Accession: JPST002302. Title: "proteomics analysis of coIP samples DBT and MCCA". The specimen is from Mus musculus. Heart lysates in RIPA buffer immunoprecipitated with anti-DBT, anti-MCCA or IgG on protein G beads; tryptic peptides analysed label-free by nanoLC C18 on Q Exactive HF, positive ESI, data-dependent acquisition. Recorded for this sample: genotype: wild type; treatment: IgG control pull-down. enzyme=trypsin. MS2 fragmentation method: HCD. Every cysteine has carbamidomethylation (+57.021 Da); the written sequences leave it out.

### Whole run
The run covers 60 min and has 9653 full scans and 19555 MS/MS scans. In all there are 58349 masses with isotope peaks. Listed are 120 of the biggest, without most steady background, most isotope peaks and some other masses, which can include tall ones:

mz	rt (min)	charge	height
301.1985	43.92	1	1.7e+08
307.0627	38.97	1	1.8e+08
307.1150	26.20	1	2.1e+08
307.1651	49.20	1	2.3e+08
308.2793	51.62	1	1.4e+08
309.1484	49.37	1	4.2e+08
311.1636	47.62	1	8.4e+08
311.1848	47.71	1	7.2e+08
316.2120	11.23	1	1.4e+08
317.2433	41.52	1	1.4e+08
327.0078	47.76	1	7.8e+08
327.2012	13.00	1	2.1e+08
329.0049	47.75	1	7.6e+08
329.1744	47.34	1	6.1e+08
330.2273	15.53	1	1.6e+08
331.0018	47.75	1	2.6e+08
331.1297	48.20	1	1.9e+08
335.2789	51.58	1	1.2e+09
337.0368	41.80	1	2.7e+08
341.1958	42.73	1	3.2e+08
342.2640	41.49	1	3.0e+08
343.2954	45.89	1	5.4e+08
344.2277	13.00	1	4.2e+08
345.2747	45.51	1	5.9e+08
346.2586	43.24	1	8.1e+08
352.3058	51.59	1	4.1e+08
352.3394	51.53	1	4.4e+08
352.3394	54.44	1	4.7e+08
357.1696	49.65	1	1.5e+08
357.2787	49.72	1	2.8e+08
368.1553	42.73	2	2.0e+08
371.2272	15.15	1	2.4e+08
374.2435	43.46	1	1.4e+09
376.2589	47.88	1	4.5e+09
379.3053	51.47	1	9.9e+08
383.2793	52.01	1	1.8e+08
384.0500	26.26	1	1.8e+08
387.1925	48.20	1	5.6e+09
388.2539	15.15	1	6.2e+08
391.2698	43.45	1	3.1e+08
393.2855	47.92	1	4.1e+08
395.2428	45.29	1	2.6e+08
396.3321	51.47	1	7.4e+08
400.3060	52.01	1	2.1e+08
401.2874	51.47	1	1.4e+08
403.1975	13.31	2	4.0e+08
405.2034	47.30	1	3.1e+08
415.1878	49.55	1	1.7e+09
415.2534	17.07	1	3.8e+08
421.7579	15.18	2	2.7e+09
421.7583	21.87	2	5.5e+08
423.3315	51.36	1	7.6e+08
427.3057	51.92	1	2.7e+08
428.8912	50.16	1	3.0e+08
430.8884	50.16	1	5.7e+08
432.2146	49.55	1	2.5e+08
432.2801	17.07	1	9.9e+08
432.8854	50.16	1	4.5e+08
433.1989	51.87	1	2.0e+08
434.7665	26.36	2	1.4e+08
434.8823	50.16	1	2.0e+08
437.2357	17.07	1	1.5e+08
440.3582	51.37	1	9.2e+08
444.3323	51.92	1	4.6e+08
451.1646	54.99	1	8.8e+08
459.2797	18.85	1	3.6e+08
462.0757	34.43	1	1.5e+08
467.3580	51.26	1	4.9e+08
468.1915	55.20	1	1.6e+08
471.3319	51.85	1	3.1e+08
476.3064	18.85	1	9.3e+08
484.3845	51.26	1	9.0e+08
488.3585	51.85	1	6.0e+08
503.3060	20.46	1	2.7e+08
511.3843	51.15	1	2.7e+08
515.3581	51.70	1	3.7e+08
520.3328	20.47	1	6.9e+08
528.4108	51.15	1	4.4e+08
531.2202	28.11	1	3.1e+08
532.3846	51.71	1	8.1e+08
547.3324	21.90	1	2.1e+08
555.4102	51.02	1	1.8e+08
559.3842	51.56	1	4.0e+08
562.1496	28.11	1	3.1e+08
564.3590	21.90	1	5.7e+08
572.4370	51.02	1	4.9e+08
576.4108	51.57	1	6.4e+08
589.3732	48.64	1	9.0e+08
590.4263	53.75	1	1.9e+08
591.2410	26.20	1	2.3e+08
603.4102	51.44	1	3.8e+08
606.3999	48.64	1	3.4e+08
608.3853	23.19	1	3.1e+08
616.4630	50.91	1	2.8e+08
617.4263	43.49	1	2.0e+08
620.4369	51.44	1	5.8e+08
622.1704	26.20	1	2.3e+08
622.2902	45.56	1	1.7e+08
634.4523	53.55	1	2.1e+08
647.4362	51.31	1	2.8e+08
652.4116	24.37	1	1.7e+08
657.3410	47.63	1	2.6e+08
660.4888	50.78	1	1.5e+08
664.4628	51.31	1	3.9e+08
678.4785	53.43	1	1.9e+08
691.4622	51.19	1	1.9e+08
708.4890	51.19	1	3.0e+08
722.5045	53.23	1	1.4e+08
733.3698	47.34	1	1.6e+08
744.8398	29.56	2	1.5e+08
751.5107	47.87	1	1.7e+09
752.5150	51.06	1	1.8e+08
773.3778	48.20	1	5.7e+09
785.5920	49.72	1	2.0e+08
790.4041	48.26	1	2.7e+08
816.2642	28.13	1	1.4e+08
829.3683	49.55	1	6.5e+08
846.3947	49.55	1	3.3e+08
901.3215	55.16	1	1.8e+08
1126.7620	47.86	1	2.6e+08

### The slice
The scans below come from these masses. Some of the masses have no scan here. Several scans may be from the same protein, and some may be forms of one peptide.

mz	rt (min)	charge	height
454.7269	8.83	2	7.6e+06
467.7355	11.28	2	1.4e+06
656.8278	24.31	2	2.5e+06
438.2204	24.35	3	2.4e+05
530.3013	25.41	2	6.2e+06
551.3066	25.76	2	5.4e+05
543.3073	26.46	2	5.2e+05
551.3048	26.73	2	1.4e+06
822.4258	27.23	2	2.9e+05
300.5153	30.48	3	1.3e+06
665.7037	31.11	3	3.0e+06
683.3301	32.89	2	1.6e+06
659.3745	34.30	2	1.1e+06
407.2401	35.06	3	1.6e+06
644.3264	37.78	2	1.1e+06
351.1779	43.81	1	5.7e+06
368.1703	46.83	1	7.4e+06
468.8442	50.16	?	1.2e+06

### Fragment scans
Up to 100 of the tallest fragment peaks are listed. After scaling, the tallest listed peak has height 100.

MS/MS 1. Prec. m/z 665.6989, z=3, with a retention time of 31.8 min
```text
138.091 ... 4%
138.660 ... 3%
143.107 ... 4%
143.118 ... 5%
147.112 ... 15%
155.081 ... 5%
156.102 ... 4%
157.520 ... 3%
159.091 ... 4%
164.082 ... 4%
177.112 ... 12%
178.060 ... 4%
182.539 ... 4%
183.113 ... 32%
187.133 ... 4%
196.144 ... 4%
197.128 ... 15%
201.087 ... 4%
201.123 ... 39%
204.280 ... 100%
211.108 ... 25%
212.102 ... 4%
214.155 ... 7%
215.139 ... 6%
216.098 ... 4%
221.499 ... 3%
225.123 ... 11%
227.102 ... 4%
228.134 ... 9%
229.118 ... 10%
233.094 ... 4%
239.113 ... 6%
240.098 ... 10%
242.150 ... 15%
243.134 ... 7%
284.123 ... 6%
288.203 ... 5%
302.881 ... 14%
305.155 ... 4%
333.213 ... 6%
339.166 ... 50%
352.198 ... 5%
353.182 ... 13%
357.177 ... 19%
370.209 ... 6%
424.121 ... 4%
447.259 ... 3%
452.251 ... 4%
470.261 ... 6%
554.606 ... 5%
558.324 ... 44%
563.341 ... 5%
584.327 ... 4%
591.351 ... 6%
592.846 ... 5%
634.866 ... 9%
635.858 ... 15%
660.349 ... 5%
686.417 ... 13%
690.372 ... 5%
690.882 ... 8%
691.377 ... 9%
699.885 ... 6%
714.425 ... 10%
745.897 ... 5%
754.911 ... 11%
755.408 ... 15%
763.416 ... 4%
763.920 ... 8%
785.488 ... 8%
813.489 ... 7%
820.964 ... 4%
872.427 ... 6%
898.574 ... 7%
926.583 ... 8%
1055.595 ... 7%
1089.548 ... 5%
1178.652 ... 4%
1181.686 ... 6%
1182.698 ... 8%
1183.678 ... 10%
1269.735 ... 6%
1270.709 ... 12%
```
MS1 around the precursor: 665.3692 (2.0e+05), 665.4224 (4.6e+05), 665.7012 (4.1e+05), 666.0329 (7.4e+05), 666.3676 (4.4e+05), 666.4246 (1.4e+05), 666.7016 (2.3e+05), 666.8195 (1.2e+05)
Interpretation: EVQLQESGPELVKPGASVK
Confidence: 0.85
Competing matches: none of these, 0.15
Fragment matches: 147.112 y_1, 201.123 a_2, 211.108 b_2-H2O, 216.098 internal-GAS, 229.118 b_2, 284.123 internal-GPE, 333.213 y_3, 339.166 b_3-H2O, 357.177 b_3, 370.209 internal-QLQ, 452.251 b_4-H2O, 470.261 b_4, 558.324 y_6, 591.351 y_12++, 634.866 y_13++, 686.417 y_7, 690.372 y_14-H2O++, 754.911 y_15-NH3++, 755.408 y_15-NH3++ M+1, 763.416 y_15++, 763.920 y_15++ M+1, 785.488 y_8, 898.574 y_9, 1181.686 y_12, 1182.698 y_12 M+1

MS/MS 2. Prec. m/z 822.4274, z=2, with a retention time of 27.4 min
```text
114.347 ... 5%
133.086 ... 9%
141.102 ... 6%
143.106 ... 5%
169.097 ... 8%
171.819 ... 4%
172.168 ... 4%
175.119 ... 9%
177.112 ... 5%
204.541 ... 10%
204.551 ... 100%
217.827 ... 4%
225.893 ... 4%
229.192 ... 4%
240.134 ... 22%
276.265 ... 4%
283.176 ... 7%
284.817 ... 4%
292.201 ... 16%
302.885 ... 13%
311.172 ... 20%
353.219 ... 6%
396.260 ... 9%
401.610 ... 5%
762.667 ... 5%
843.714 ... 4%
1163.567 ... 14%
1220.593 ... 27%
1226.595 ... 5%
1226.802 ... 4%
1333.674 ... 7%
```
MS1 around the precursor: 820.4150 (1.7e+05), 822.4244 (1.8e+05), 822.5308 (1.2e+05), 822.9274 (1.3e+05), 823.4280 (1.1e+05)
Interpretation: APAAIGPYSQAVQ(deam)VDR
Confidence: 0.40
Competing matches: APAAIGPYSQ(deam)AVQVDR, 0.40; none of these, 0.20
Fragment matches for the first candidate: 141.102 a_2, 169.097 b_2, 175.119 y_1, 240.134 b_3, 283.176 a_4, 311.172 b_4, 353.219 internal-PAAI, 1163.567 y_10, 1220.593 y_11, 1333.674 y_12

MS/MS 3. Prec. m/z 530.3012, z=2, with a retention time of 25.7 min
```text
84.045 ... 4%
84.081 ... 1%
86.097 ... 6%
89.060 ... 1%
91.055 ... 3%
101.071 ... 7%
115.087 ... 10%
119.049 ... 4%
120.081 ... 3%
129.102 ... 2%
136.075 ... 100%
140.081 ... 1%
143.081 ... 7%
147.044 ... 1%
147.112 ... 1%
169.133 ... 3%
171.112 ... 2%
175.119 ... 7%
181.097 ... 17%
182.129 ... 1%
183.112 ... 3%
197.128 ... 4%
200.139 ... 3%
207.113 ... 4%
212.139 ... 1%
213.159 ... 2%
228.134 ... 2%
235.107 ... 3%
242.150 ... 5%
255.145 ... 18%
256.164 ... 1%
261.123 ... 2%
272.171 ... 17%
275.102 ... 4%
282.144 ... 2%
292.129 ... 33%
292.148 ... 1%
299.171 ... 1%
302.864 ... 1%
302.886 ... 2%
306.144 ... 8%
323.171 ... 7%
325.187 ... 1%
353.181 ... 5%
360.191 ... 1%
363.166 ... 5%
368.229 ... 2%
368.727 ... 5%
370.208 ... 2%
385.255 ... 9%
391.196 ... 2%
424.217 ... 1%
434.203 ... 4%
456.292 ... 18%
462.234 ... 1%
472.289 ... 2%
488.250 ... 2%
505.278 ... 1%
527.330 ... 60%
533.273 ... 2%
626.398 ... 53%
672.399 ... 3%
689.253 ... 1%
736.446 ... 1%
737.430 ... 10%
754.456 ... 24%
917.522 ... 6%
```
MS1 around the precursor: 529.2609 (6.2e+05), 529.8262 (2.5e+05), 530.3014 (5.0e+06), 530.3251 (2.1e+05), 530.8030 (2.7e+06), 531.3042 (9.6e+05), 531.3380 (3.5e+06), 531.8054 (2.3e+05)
Interpretation: AAYQVAALPR
Confidence: 0.99
Fragment matches: 84.045 immonium Q-NH3, 86.097 immonium L/I, 101.071 immonium Q, 115.087 a_2, 136.075 immonium Y, 143.081 b_2, 171.112 internal-VA, 175.119 y_1, 200.139 internal-QV-CO, 207.113 internal-AY-CO, 228.134 internal-QV, 235.107 internal-AY, 242.150 internal-VAA, 255.145 y_2-NH3, 256.164 internal-AAL, 272.171 y_2, 292.129 internal-YQ, 299.171 internal-QVA, 306.144 b_3, 363.166 internal-AYQ, 368.229 y_3-NH3, 370.208 internal-QVAA, 385.255 y_3, 391.196 internal-YQV, 434.203 b_4, 456.292 y_4, 462.234 internal-AYQV, 505.278 a_5, 527.330 y_5, 533.273 b_5, 626.398 y_6, 737.430 y_7-NH3, 754.456 y_7, 917.522 y_8

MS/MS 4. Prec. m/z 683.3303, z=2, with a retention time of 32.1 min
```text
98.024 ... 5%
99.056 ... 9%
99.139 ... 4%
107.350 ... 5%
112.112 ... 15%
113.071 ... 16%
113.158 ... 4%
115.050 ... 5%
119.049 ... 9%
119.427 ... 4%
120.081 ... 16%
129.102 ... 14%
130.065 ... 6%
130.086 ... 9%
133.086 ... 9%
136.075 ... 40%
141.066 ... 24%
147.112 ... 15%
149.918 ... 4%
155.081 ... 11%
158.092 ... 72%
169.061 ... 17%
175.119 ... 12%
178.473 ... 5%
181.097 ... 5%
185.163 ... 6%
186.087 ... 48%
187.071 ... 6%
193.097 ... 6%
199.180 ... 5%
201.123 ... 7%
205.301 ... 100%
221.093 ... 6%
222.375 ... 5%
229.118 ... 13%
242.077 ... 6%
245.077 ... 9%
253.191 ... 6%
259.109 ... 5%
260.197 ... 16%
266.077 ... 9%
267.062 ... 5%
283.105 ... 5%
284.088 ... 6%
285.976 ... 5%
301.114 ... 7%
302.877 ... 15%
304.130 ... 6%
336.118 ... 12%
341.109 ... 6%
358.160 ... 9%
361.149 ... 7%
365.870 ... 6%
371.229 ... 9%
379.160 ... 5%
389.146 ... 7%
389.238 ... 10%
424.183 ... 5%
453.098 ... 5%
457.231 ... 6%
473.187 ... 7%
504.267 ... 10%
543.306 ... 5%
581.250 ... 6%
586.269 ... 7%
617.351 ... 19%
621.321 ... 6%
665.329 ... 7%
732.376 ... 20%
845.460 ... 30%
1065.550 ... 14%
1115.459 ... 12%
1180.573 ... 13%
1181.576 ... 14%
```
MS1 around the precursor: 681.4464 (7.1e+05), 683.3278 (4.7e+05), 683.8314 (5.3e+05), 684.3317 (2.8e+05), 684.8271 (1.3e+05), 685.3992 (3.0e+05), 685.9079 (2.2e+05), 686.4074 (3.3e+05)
Interpretation: NADGYIDLDELK
Confidence: 0.99
Fragment matches: 129.102 y_1-H2O, 130.086 y_1-NH3, 136.075 immonium Y, 147.112 y_1, 158.092 a_2, 169.061 b_2-NH3, 186.087 b_2, 187.071 internal-AD, 193.097 internal-GY-CO, 201.123 internal-ID-CO, 221.093 internal-GY, 229.118 internal-ID, 245.077 internal-DE, 260.197 y_2, 283.105 b_3-H2O, 284.088 b_3-NH3, 301.114 b_3, 336.118 internal-DGY, 341.109 b_4-NH3, 358.160 internal-LDE, 371.229 y_3-H2O, 389.238 y_3, 457.231 internal-IDLD, 473.187 internal-DLDE, 504.267 y_4, 617.351 y_5, 732.376 y_6, 845.460 y_7, 1065.550 y_9, 1180.573 y_10, 1181.576 y_10 M+1

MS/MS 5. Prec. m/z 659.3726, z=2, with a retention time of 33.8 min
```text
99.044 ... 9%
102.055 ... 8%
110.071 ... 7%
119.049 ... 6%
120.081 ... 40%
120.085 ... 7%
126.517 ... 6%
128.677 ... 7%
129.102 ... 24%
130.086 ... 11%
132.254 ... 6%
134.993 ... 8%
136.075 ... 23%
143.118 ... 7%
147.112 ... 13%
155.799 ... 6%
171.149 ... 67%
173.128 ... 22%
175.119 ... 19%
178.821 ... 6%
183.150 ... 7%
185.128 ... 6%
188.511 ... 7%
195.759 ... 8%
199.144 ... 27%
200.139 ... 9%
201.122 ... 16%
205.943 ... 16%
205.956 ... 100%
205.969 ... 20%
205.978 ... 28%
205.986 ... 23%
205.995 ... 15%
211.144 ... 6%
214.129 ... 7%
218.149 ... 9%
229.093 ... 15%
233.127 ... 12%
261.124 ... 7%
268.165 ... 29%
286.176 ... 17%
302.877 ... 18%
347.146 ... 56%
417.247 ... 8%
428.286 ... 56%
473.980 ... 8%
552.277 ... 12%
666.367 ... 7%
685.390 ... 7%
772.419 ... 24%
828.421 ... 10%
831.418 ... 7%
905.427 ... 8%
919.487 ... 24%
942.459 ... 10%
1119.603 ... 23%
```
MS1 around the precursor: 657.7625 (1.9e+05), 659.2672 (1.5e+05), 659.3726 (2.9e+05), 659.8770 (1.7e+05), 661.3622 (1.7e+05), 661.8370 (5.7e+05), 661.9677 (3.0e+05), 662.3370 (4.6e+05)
Interpretation: VVSLFSEQPLAK
Confidence: 0.99
Fragment matches: 102.055 immonium E, 120.081 immonium F, 129.102 y_1-H2O, 130.086 y_1-NH3, 147.112 y_1, 171.149 a_2, 199.144 b_2, 200.139 y_2-H2O, 201.122 y_2-NH3, 218.149 y_2, 268.165 b_3-H2O, 286.176 b_3, 428.286 y_4, 685.390 y_6, 772.419 y_7, 919.487 y_8, 1119.603 y_10

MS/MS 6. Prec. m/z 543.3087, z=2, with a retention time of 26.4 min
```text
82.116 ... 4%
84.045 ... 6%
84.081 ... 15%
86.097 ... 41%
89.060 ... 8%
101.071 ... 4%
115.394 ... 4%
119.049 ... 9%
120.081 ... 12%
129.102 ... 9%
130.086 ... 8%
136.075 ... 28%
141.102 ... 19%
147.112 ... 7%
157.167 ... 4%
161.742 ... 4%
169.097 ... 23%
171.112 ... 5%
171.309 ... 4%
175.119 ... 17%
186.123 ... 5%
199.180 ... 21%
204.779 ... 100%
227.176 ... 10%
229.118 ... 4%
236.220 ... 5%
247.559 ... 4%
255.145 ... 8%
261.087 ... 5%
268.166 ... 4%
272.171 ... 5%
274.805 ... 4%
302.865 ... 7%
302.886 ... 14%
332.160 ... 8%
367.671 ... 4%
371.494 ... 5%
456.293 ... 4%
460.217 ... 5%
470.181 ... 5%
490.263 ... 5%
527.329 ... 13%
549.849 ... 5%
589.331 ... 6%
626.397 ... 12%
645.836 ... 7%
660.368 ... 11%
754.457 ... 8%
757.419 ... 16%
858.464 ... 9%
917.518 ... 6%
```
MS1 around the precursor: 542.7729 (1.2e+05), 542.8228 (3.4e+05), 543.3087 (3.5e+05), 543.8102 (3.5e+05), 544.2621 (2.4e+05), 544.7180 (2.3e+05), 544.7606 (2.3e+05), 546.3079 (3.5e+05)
Against scan 3, the neutral mass is about 26.02 Da heavier. Shared peaks include scan 3's y_1, y_2, y_4, y_5, y_6, y_7 and y_8. Moved by the same mass: that scan's b_2 to 169.097, b_3 to 332.160, b_4 to 460.217.
Interpretation: (+26)-AAYQVAALPR
Confidence: 0.85
Competing matches: none of these, 0.15
Fragment matches: 84.045 immonium Q-NH3, 86.097 immonium L/I, 101.071 immonium Q, 136.075 immonium Y, 141.102 a_2, 169.097 b_2, 175.119 y_1, 255.145 y_2-NH3, 272.171 y_2, 332.160 b_3, 456.293 y_4, 460.217 b_4, 527.329 y_5, 626.397 y_6, 754.457 y_7, 917.518 y_8

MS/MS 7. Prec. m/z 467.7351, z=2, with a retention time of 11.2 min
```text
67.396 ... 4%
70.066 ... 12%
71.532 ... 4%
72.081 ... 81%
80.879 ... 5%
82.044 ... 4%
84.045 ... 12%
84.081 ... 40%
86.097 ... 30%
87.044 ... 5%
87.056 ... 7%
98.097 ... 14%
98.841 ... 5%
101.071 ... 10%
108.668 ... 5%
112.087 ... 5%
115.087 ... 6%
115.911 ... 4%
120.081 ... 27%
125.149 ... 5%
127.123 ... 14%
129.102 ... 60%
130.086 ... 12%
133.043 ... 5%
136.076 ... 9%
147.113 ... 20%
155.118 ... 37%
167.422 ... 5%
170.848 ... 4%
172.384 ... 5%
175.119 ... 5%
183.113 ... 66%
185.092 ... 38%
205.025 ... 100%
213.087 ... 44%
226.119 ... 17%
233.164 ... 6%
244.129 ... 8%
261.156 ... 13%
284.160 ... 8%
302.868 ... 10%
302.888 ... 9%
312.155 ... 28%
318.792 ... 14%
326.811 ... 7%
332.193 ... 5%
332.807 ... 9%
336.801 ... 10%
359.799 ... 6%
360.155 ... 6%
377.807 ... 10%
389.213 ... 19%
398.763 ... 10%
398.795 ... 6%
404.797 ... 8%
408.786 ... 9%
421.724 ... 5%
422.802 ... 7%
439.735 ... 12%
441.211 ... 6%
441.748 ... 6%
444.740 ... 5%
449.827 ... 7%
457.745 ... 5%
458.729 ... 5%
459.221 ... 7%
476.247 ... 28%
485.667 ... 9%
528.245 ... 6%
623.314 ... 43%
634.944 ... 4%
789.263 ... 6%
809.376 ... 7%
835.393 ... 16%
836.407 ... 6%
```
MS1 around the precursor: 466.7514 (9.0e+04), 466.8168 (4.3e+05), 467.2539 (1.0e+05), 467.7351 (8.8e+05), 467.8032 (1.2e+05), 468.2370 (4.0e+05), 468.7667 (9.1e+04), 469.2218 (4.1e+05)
Interpretation: (+26)-VGEFSGANK
Confidence: 0.85
Competing matches: none of these, 0.15
Fragment matches: 72.081 immonium V, 84.045 immonium E-H2O, 84.081 immonium K-NH3, 87.056 immonium N, 98.097 a_1, 120.081 immonium F, 129.102 y_1-H2O, 130.086 y_1-NH3, 147.113 y_1, 155.118 a_2, 183.113 b_2, 244.129 y_2-NH3, 261.156 y_2, 284.160 a_3, 312.155 b_3, 332.193 y_3, 389.213 y_4, 441.211 b_4-H2O, 458.729 prec-H2O++, 459.221 b_4, 476.247 y_5, 528.245 b_5-H2O, 623.314 y_6, 809.376 y_8

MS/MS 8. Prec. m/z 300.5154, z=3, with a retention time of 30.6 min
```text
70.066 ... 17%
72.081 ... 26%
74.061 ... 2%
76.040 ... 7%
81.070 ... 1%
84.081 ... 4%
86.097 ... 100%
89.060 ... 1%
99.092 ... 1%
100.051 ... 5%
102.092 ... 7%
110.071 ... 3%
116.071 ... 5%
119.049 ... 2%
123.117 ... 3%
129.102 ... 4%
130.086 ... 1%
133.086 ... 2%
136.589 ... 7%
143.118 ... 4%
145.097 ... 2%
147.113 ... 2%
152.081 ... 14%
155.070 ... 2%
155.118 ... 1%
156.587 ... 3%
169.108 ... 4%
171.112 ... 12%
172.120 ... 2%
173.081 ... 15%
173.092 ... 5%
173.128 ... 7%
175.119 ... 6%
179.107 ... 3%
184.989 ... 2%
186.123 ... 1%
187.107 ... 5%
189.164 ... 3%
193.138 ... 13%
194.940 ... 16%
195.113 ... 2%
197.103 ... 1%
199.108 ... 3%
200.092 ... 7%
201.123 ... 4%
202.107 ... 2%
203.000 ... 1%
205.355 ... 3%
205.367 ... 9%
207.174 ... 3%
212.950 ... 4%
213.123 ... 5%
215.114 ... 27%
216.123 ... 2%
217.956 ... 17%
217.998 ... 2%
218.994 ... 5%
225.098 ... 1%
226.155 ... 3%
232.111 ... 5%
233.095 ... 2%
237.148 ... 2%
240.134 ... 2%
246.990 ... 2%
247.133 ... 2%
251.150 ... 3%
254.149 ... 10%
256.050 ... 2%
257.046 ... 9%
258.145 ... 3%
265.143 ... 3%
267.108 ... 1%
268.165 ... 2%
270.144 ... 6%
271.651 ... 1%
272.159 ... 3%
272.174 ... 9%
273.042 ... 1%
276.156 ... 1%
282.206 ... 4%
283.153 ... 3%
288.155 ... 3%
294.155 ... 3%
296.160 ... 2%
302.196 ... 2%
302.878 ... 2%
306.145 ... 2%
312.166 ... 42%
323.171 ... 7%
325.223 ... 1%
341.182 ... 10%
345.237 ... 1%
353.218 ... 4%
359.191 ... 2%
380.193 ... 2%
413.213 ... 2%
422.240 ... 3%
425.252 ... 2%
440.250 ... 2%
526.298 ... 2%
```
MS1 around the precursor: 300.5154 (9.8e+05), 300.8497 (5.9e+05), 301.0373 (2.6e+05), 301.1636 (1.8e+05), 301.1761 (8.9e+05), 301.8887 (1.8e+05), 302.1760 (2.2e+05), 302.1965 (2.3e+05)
Interpretation: GTVLLSGPR
Confidence: 0.50
Competing matches: none of these, 0.50
Fragment matches: 70.066 immonium P, 72.081 immonium V, 74.061 immonium T, 86.097 immonium L/I, 136.589 y_2++, 156.587 y_3-NH3++, 175.119 y_1, 240.134 b_3-H2O, 258.145 b_3, 272.174 y_2, 312.166 y_3-NH3, 353.218 b_4-H2O

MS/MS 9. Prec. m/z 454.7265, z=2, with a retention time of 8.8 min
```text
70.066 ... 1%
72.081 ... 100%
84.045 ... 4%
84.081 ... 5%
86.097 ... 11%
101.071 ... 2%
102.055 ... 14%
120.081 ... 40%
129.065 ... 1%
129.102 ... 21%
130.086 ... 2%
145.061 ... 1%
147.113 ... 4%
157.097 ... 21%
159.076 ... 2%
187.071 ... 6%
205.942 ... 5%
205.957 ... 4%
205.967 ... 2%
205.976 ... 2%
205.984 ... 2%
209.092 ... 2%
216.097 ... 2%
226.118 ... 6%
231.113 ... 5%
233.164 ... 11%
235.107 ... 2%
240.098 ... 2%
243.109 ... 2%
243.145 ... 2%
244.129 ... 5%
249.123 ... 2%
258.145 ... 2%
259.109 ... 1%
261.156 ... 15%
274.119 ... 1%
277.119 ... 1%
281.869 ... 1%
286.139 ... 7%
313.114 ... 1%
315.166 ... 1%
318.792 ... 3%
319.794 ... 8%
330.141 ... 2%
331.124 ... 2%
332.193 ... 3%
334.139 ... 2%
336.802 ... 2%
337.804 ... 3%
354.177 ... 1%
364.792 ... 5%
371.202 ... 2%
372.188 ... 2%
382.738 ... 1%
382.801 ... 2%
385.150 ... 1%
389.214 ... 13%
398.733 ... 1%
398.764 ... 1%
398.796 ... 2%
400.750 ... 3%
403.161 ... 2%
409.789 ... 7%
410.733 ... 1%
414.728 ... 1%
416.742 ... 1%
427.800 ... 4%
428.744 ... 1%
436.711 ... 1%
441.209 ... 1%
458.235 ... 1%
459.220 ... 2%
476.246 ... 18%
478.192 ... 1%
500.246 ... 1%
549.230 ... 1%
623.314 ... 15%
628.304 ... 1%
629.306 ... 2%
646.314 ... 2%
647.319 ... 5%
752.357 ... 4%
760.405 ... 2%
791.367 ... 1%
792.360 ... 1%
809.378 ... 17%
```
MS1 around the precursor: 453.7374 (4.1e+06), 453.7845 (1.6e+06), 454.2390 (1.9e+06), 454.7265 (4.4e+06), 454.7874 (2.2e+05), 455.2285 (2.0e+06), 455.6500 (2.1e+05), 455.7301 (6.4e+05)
Relative to scan 7, the neutral mass is about 26.02 Da lighter. The peaks in common include that scan's y_1, y_2, y_3, y_4, y_5, y_6 and y_8. Moved by the same mass: that scan's b_2 to 157.097, b_3 to 286.139.
Interpretation: VGEFSGANK
Confidence: 0.99
Fragment matches: 72.081 immonium V, 84.045 immonium E-H2O, 84.081 immonium K-NH3, 101.071 internal-GA-CO, 102.055 immonium E, 120.081 immonium F, 129.065 internal-GA, 129.102 a_2, 130.086 y_1-NH3, 145.061 internal-SG, 147.113 y_1, 157.097 b_2, 159.076 internal-GE-CO, 187.071 internal-GE, 216.097 internal-SGA, 235.107 internal-FS, 243.109 internal-GAN, 243.145 y_2-H2O, 244.129 y_2-NH3, 249.123 internal-EF-CO, 258.145 a_3, 259.109 internal-EF-H2O, 261.156 y_2, 277.119 internal-EF, 286.139 b_3, 315.166 y_3-NH3, 330.141 internal-SGAN, 332.193 y_3, 334.139 internal-GEF, 371.202 y_4-H2O, 372.188 y_4-NH3, 389.214 y_4, 458.235 y_5-H2O, 459.220 y_5-NH3, 476.246 y_5, 623.314 y_6, 752.357 y_7, 791.367 y_8-H2O, 809.378 y_8

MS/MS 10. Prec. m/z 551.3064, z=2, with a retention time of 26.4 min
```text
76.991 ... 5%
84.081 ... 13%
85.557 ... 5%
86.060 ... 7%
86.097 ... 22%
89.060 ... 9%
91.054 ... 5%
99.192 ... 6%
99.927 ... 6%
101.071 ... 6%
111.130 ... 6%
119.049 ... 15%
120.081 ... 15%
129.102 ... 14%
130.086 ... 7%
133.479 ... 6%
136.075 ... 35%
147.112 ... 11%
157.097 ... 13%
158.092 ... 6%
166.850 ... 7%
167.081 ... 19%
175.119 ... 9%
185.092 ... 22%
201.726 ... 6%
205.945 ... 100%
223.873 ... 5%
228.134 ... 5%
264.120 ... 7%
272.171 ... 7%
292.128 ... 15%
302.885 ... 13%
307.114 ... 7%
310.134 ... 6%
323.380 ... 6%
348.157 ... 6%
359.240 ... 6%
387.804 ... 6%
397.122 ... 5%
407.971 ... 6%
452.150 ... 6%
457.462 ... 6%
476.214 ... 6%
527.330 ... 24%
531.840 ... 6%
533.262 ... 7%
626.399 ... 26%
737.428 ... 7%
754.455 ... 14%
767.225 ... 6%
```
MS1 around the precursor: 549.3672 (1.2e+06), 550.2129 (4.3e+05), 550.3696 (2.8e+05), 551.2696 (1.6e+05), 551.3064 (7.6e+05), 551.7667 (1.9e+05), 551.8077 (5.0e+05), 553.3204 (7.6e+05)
Compared with scan 3, the neutral mass is about 42.01 Da heavier. Recurring here: that scan's y_1, y_2, y_5, y_6 and y_7. Shifted by that mass: that scan's b_2 to 185.092, b_3 to 348.157, b_4 to 476.214.
Interpretation: (ac)-AAYQVAALPR
Confidence: 0.85
Competing matches: none of these, 0.15
Fragment matches: 86.060 a_1, 86.097 immonium L/I, 101.071 immonium Q, 136.075 immonium Y, 157.097 a_2, 158.092 y_1-NH3, 167.081 b_2-H2O, 175.119 y_1, 185.092 b_2, 272.171 y_2, 348.157 b_3, 476.214 b_4, 527.330 y_5, 626.399 y_6, 737.428 y_7-NH3, 754.455 y_7

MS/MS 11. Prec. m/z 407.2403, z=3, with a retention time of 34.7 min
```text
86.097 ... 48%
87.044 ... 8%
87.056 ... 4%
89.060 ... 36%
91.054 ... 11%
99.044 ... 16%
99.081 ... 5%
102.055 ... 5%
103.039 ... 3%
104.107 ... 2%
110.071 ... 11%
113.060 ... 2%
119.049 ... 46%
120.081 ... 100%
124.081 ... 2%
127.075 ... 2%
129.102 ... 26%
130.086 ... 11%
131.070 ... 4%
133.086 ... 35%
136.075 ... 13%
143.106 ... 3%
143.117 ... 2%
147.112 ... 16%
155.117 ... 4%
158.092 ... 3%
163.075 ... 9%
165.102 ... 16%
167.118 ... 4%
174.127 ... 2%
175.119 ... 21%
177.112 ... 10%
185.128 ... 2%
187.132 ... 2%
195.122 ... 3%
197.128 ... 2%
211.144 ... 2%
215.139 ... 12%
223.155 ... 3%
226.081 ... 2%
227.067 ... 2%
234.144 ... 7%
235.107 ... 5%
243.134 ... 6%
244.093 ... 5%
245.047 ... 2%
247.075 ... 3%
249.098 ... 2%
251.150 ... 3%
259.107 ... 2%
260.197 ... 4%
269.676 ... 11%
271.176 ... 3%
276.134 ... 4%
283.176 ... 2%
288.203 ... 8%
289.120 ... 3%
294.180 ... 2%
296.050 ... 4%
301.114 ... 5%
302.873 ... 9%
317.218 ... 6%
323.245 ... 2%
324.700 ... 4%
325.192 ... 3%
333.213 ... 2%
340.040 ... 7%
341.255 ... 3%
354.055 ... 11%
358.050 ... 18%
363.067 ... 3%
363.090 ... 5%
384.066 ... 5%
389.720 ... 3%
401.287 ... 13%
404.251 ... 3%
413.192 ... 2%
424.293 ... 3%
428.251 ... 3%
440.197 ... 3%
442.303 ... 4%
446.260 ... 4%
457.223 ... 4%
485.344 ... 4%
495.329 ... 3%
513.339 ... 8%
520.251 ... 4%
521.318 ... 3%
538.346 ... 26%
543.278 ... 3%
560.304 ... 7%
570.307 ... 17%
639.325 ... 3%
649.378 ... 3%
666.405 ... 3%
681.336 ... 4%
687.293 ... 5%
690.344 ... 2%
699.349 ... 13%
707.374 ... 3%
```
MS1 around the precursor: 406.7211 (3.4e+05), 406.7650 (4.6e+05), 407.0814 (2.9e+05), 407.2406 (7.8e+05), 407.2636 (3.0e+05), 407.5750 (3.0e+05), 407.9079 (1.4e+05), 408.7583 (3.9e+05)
Interpretation: KVITAFNEGLK
Confidence: 0.99
Fragment matches: 86.097 immonium L/I, 87.056 immonium N, 102.055 immonium E, 120.081 immonium F, 129.102 y_1-H2O, 130.086 y_1-NH3, 147.112 y_1, 211.144 b_2-NH3, 260.197 y_2, 301.114 internal-NEG, 317.218 y_3, 323.245 b_3-H2O, 341.255 b_3, 424.293 b_4-H2O, 428.251 y_4-H2O, 442.303 b_4, 446.260 y_4, 485.344 a_5, 495.329 b_5-H2O, 513.339 b_5, 543.278 y_5-NH3, 560.304 y_5, 690.344 y_6-NH3, 707.374 y_6

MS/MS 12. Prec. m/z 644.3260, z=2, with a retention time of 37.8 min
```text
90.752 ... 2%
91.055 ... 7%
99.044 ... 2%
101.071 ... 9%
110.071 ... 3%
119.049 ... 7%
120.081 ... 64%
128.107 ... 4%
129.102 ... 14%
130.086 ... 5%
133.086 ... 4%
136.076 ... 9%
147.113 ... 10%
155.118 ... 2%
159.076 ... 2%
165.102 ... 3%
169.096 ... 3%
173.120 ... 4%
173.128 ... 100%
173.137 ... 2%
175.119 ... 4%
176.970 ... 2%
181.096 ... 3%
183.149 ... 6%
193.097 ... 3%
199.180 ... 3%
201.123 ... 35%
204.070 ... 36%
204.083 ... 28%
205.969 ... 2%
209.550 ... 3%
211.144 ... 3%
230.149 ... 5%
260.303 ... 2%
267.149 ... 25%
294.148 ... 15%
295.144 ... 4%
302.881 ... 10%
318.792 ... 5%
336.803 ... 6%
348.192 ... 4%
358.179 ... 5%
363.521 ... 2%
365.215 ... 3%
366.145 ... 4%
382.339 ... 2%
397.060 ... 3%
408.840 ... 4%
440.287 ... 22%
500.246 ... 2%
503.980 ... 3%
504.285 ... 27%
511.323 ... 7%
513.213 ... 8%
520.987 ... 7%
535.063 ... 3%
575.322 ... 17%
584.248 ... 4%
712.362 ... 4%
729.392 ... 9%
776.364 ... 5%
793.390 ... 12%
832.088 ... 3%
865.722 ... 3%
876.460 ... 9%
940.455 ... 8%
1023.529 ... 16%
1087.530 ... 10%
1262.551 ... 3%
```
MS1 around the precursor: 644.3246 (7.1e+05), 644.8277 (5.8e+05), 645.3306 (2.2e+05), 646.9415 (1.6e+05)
Interpretation: TVFFW(diox)APIM(ox)K
Confidence: 0.90
Fragment matches: 120.081 immonium F, 129.102 y_1-H2O, 130.086 y_1-NH3, 147.113 y_1, 169.096 internal-AP, 173.128 a_2, 183.149 internal-PI-CO, 201.123 b_2, 211.144 internal-PI, 230.149 y_2-CH4SO, 267.149 internal-FF-CO, 294.148 y_2, 295.144 internal-FF, 348.192 b_3, 358.179 internal-PIM(ox), 366.145 internal-FW(diox), 440.287 y_4-CH4SO, 500.246 internal-W(diox)API, 504.285 y_4, 511.323 y_5-CH4SO, 513.213 internal-FFW(diox), 575.322 y_5, 584.248 internal-FFW(diox)A, 729.392 y_6-CH4SO, 776.364 y_6-NH3, 793.390 y_6, 876.460 y_7-CH4SO, 940.455 y_7, 1023.529 y_8-CH4SO, 1087.530 y_8

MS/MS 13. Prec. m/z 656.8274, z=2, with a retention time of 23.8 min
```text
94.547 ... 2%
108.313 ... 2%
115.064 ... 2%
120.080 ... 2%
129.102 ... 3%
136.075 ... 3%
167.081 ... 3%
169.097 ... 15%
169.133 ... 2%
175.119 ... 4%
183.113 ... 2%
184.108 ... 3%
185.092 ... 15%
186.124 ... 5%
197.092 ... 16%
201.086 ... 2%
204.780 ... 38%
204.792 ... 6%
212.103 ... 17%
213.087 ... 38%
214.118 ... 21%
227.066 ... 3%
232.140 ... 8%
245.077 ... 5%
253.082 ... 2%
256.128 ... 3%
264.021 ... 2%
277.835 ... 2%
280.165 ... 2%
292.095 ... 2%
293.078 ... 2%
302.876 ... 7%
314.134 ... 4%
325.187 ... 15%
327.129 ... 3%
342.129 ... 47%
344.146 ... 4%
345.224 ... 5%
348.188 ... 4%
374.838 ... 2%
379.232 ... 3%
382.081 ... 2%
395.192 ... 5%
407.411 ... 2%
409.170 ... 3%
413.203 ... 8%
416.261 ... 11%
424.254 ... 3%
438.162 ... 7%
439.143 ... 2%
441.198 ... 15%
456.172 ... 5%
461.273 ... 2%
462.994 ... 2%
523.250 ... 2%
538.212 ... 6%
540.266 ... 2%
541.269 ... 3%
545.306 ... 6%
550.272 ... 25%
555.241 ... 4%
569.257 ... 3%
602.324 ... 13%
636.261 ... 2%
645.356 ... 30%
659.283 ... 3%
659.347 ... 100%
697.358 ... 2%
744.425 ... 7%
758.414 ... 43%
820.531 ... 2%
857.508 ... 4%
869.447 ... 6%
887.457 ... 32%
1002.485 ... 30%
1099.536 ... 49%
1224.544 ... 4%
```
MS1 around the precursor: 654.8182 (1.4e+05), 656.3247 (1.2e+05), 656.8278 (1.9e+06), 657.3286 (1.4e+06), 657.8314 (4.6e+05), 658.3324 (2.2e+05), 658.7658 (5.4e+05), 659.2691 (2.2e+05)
Interpretation: VNPDEVGGEALGR
Confidence: 0.99
Fragment matches: 175.119 y_1, 184.108 internal-NP-CO, 185.092 internal-PD-CO, 186.124 a_2, 197.092 b_2-NH3, 201.086 internal-EA, 212.103 internal-NP, 213.087 internal-PD, 214.118 b_2, 227.066 internal-DE-H2O, 232.140 y_2, 245.077 internal-DE, 327.129 internal-NPD, 342.129 internal-PDE, 344.146 internal-DEV, 345.224 y_3, 409.170 b_4-NH3, 416.261 y_4, 441.198 internal-PDEV, 456.172 internal-NPDE, 538.212 b_5-NH3, 541.269 y_11-H2O++, 545.306 y_5, 550.272 y_11++, 555.241 b_5, 602.324 y_6, 659.347 y_7, 758.414 y_8, 869.447 y_9-H2O, 887.457 y_9, 1002.485 y_10, 1099.536 y_11

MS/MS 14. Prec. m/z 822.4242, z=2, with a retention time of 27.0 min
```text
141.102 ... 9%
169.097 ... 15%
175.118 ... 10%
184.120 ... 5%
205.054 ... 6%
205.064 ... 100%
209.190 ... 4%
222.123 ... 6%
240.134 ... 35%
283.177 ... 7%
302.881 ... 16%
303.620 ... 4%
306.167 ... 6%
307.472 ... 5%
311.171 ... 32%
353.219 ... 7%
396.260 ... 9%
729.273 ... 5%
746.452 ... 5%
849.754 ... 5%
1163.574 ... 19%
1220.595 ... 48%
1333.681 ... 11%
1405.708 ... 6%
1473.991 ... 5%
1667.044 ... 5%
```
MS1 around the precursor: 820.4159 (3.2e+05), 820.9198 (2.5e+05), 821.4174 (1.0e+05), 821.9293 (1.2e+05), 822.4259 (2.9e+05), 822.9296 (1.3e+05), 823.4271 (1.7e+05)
Interpretation: APAAIGPYSQAVQ(deam)VDR
Confidence: 0.45
Competing matches: APAAIGPYSQ(deam)AVQVDR, 0.40; none of these, 0.15
Fragment matches for the first candidate: 141.102 a_2, 169.097 b_2, 175.118 y_1, 222.123 b_3-H2O, 240.134 b_3, 283.177 a_4, 311.171 b_4, 353.219 internal-PAAI, 1163.574 y_10, 1220.595 y_11, 1333.681 y_12

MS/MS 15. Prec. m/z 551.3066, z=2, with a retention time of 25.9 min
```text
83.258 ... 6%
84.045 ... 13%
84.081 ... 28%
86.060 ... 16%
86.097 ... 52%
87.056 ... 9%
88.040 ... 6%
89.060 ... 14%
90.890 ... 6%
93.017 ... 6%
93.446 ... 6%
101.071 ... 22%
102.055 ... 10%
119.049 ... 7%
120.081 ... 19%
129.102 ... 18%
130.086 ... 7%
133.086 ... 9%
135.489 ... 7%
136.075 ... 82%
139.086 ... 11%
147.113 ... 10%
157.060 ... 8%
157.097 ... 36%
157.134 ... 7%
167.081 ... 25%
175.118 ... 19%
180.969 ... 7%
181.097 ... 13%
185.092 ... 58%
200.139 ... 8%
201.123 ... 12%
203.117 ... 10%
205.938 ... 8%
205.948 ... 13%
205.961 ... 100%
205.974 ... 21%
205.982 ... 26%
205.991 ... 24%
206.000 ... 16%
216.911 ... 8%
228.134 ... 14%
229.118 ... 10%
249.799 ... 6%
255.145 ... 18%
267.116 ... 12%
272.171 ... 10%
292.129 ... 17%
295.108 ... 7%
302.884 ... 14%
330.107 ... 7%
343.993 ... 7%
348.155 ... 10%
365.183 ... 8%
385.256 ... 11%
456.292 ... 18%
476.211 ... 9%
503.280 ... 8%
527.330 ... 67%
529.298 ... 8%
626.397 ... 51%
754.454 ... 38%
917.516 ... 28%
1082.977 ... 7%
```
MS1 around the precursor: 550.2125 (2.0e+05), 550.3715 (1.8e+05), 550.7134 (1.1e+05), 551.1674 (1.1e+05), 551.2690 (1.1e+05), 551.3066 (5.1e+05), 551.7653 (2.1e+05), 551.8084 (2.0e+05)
Same precursor as scan 10. Shared peaks include that scan's b_2, b_3, b_4, y_1, y_2, y_5, y_6 and y_7.
Interpretation: (ac)-AAYQVAALPR
Confidence: 0.80
Competing matches: none of these, 0.20
Fragment matches: 84.045 immonium Q-NH3, 86.060 a_1, 86.097 immonium L/I, 101.071 immonium Q, 136.075 immonium Y, 157.097 a_2, 167.081 b_2-H2O, 175.118 y_1, 185.092 b_2, 200.139 internal-QV-CO, 228.134 internal-QV, 255.145 y_2-NH3, 272.171 y_2, 292.129 internal-YQ, 348.155 b_3, 385.256 y_3, 456.292 y_4, 476.211 b_4, 527.330 y_5, 626.397 y_6, 754.454 y_7, 917.516 y_8

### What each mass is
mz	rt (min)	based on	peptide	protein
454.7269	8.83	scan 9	VGEFSGANK	Txn
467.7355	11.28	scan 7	(+26)-VGEFSGANK	Txn
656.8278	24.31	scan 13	VNPDEVGGEALGR	Hbb-b2 (or a close relative)
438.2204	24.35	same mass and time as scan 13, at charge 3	VNPDEVGGEALGR	Hbb-b2 (or a close relative)
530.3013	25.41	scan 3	AAYQVAALPR	Rida
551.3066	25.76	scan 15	(ac)-AAYQVAALPR (uncertain)	Rida, if the peptide is right
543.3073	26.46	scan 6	(+26)-AAYQVAALPR	Rida
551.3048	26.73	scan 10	(ac)-AAYQVAALPR	Rida
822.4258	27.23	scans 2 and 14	APAAIGPYSQAVQ(deam)VDR (site uncertain)	Rida
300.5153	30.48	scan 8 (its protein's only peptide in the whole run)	GTVLLSGPR (uncertain)	Rpl18, if the peptide is right (rests on one peptide)
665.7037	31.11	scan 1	EVQLQESGPELVKPGASVK	-
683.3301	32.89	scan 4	NADGYIDLDELK	Tnnc1
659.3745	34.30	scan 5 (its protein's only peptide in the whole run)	VVSLFSEQPLAK	Mrps33 (rests on one peptide)
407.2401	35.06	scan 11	KVITAFNEGLK	Hbb-b2 (or a close relative)
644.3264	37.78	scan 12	TVFFW(diox)APIM(ox)K	Mpc2
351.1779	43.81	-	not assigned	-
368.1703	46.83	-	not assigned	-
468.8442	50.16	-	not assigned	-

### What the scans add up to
- Scans 3, 6, 10 and 14: 2 peptides of 2-iminobutanoate/2-iminopropanoate deaminase (Rida, P52760). These scans cover residues 14-29 and 108-117 of its 135 residues. Scans 2 and 15 may belong here too.
- Scans 11 and 13: 2 peptides of Hemoglobin subunit beta-2 (Hbb-b2, P02089). These scans cover residues 19-31 and 67-77 of its 147 residues.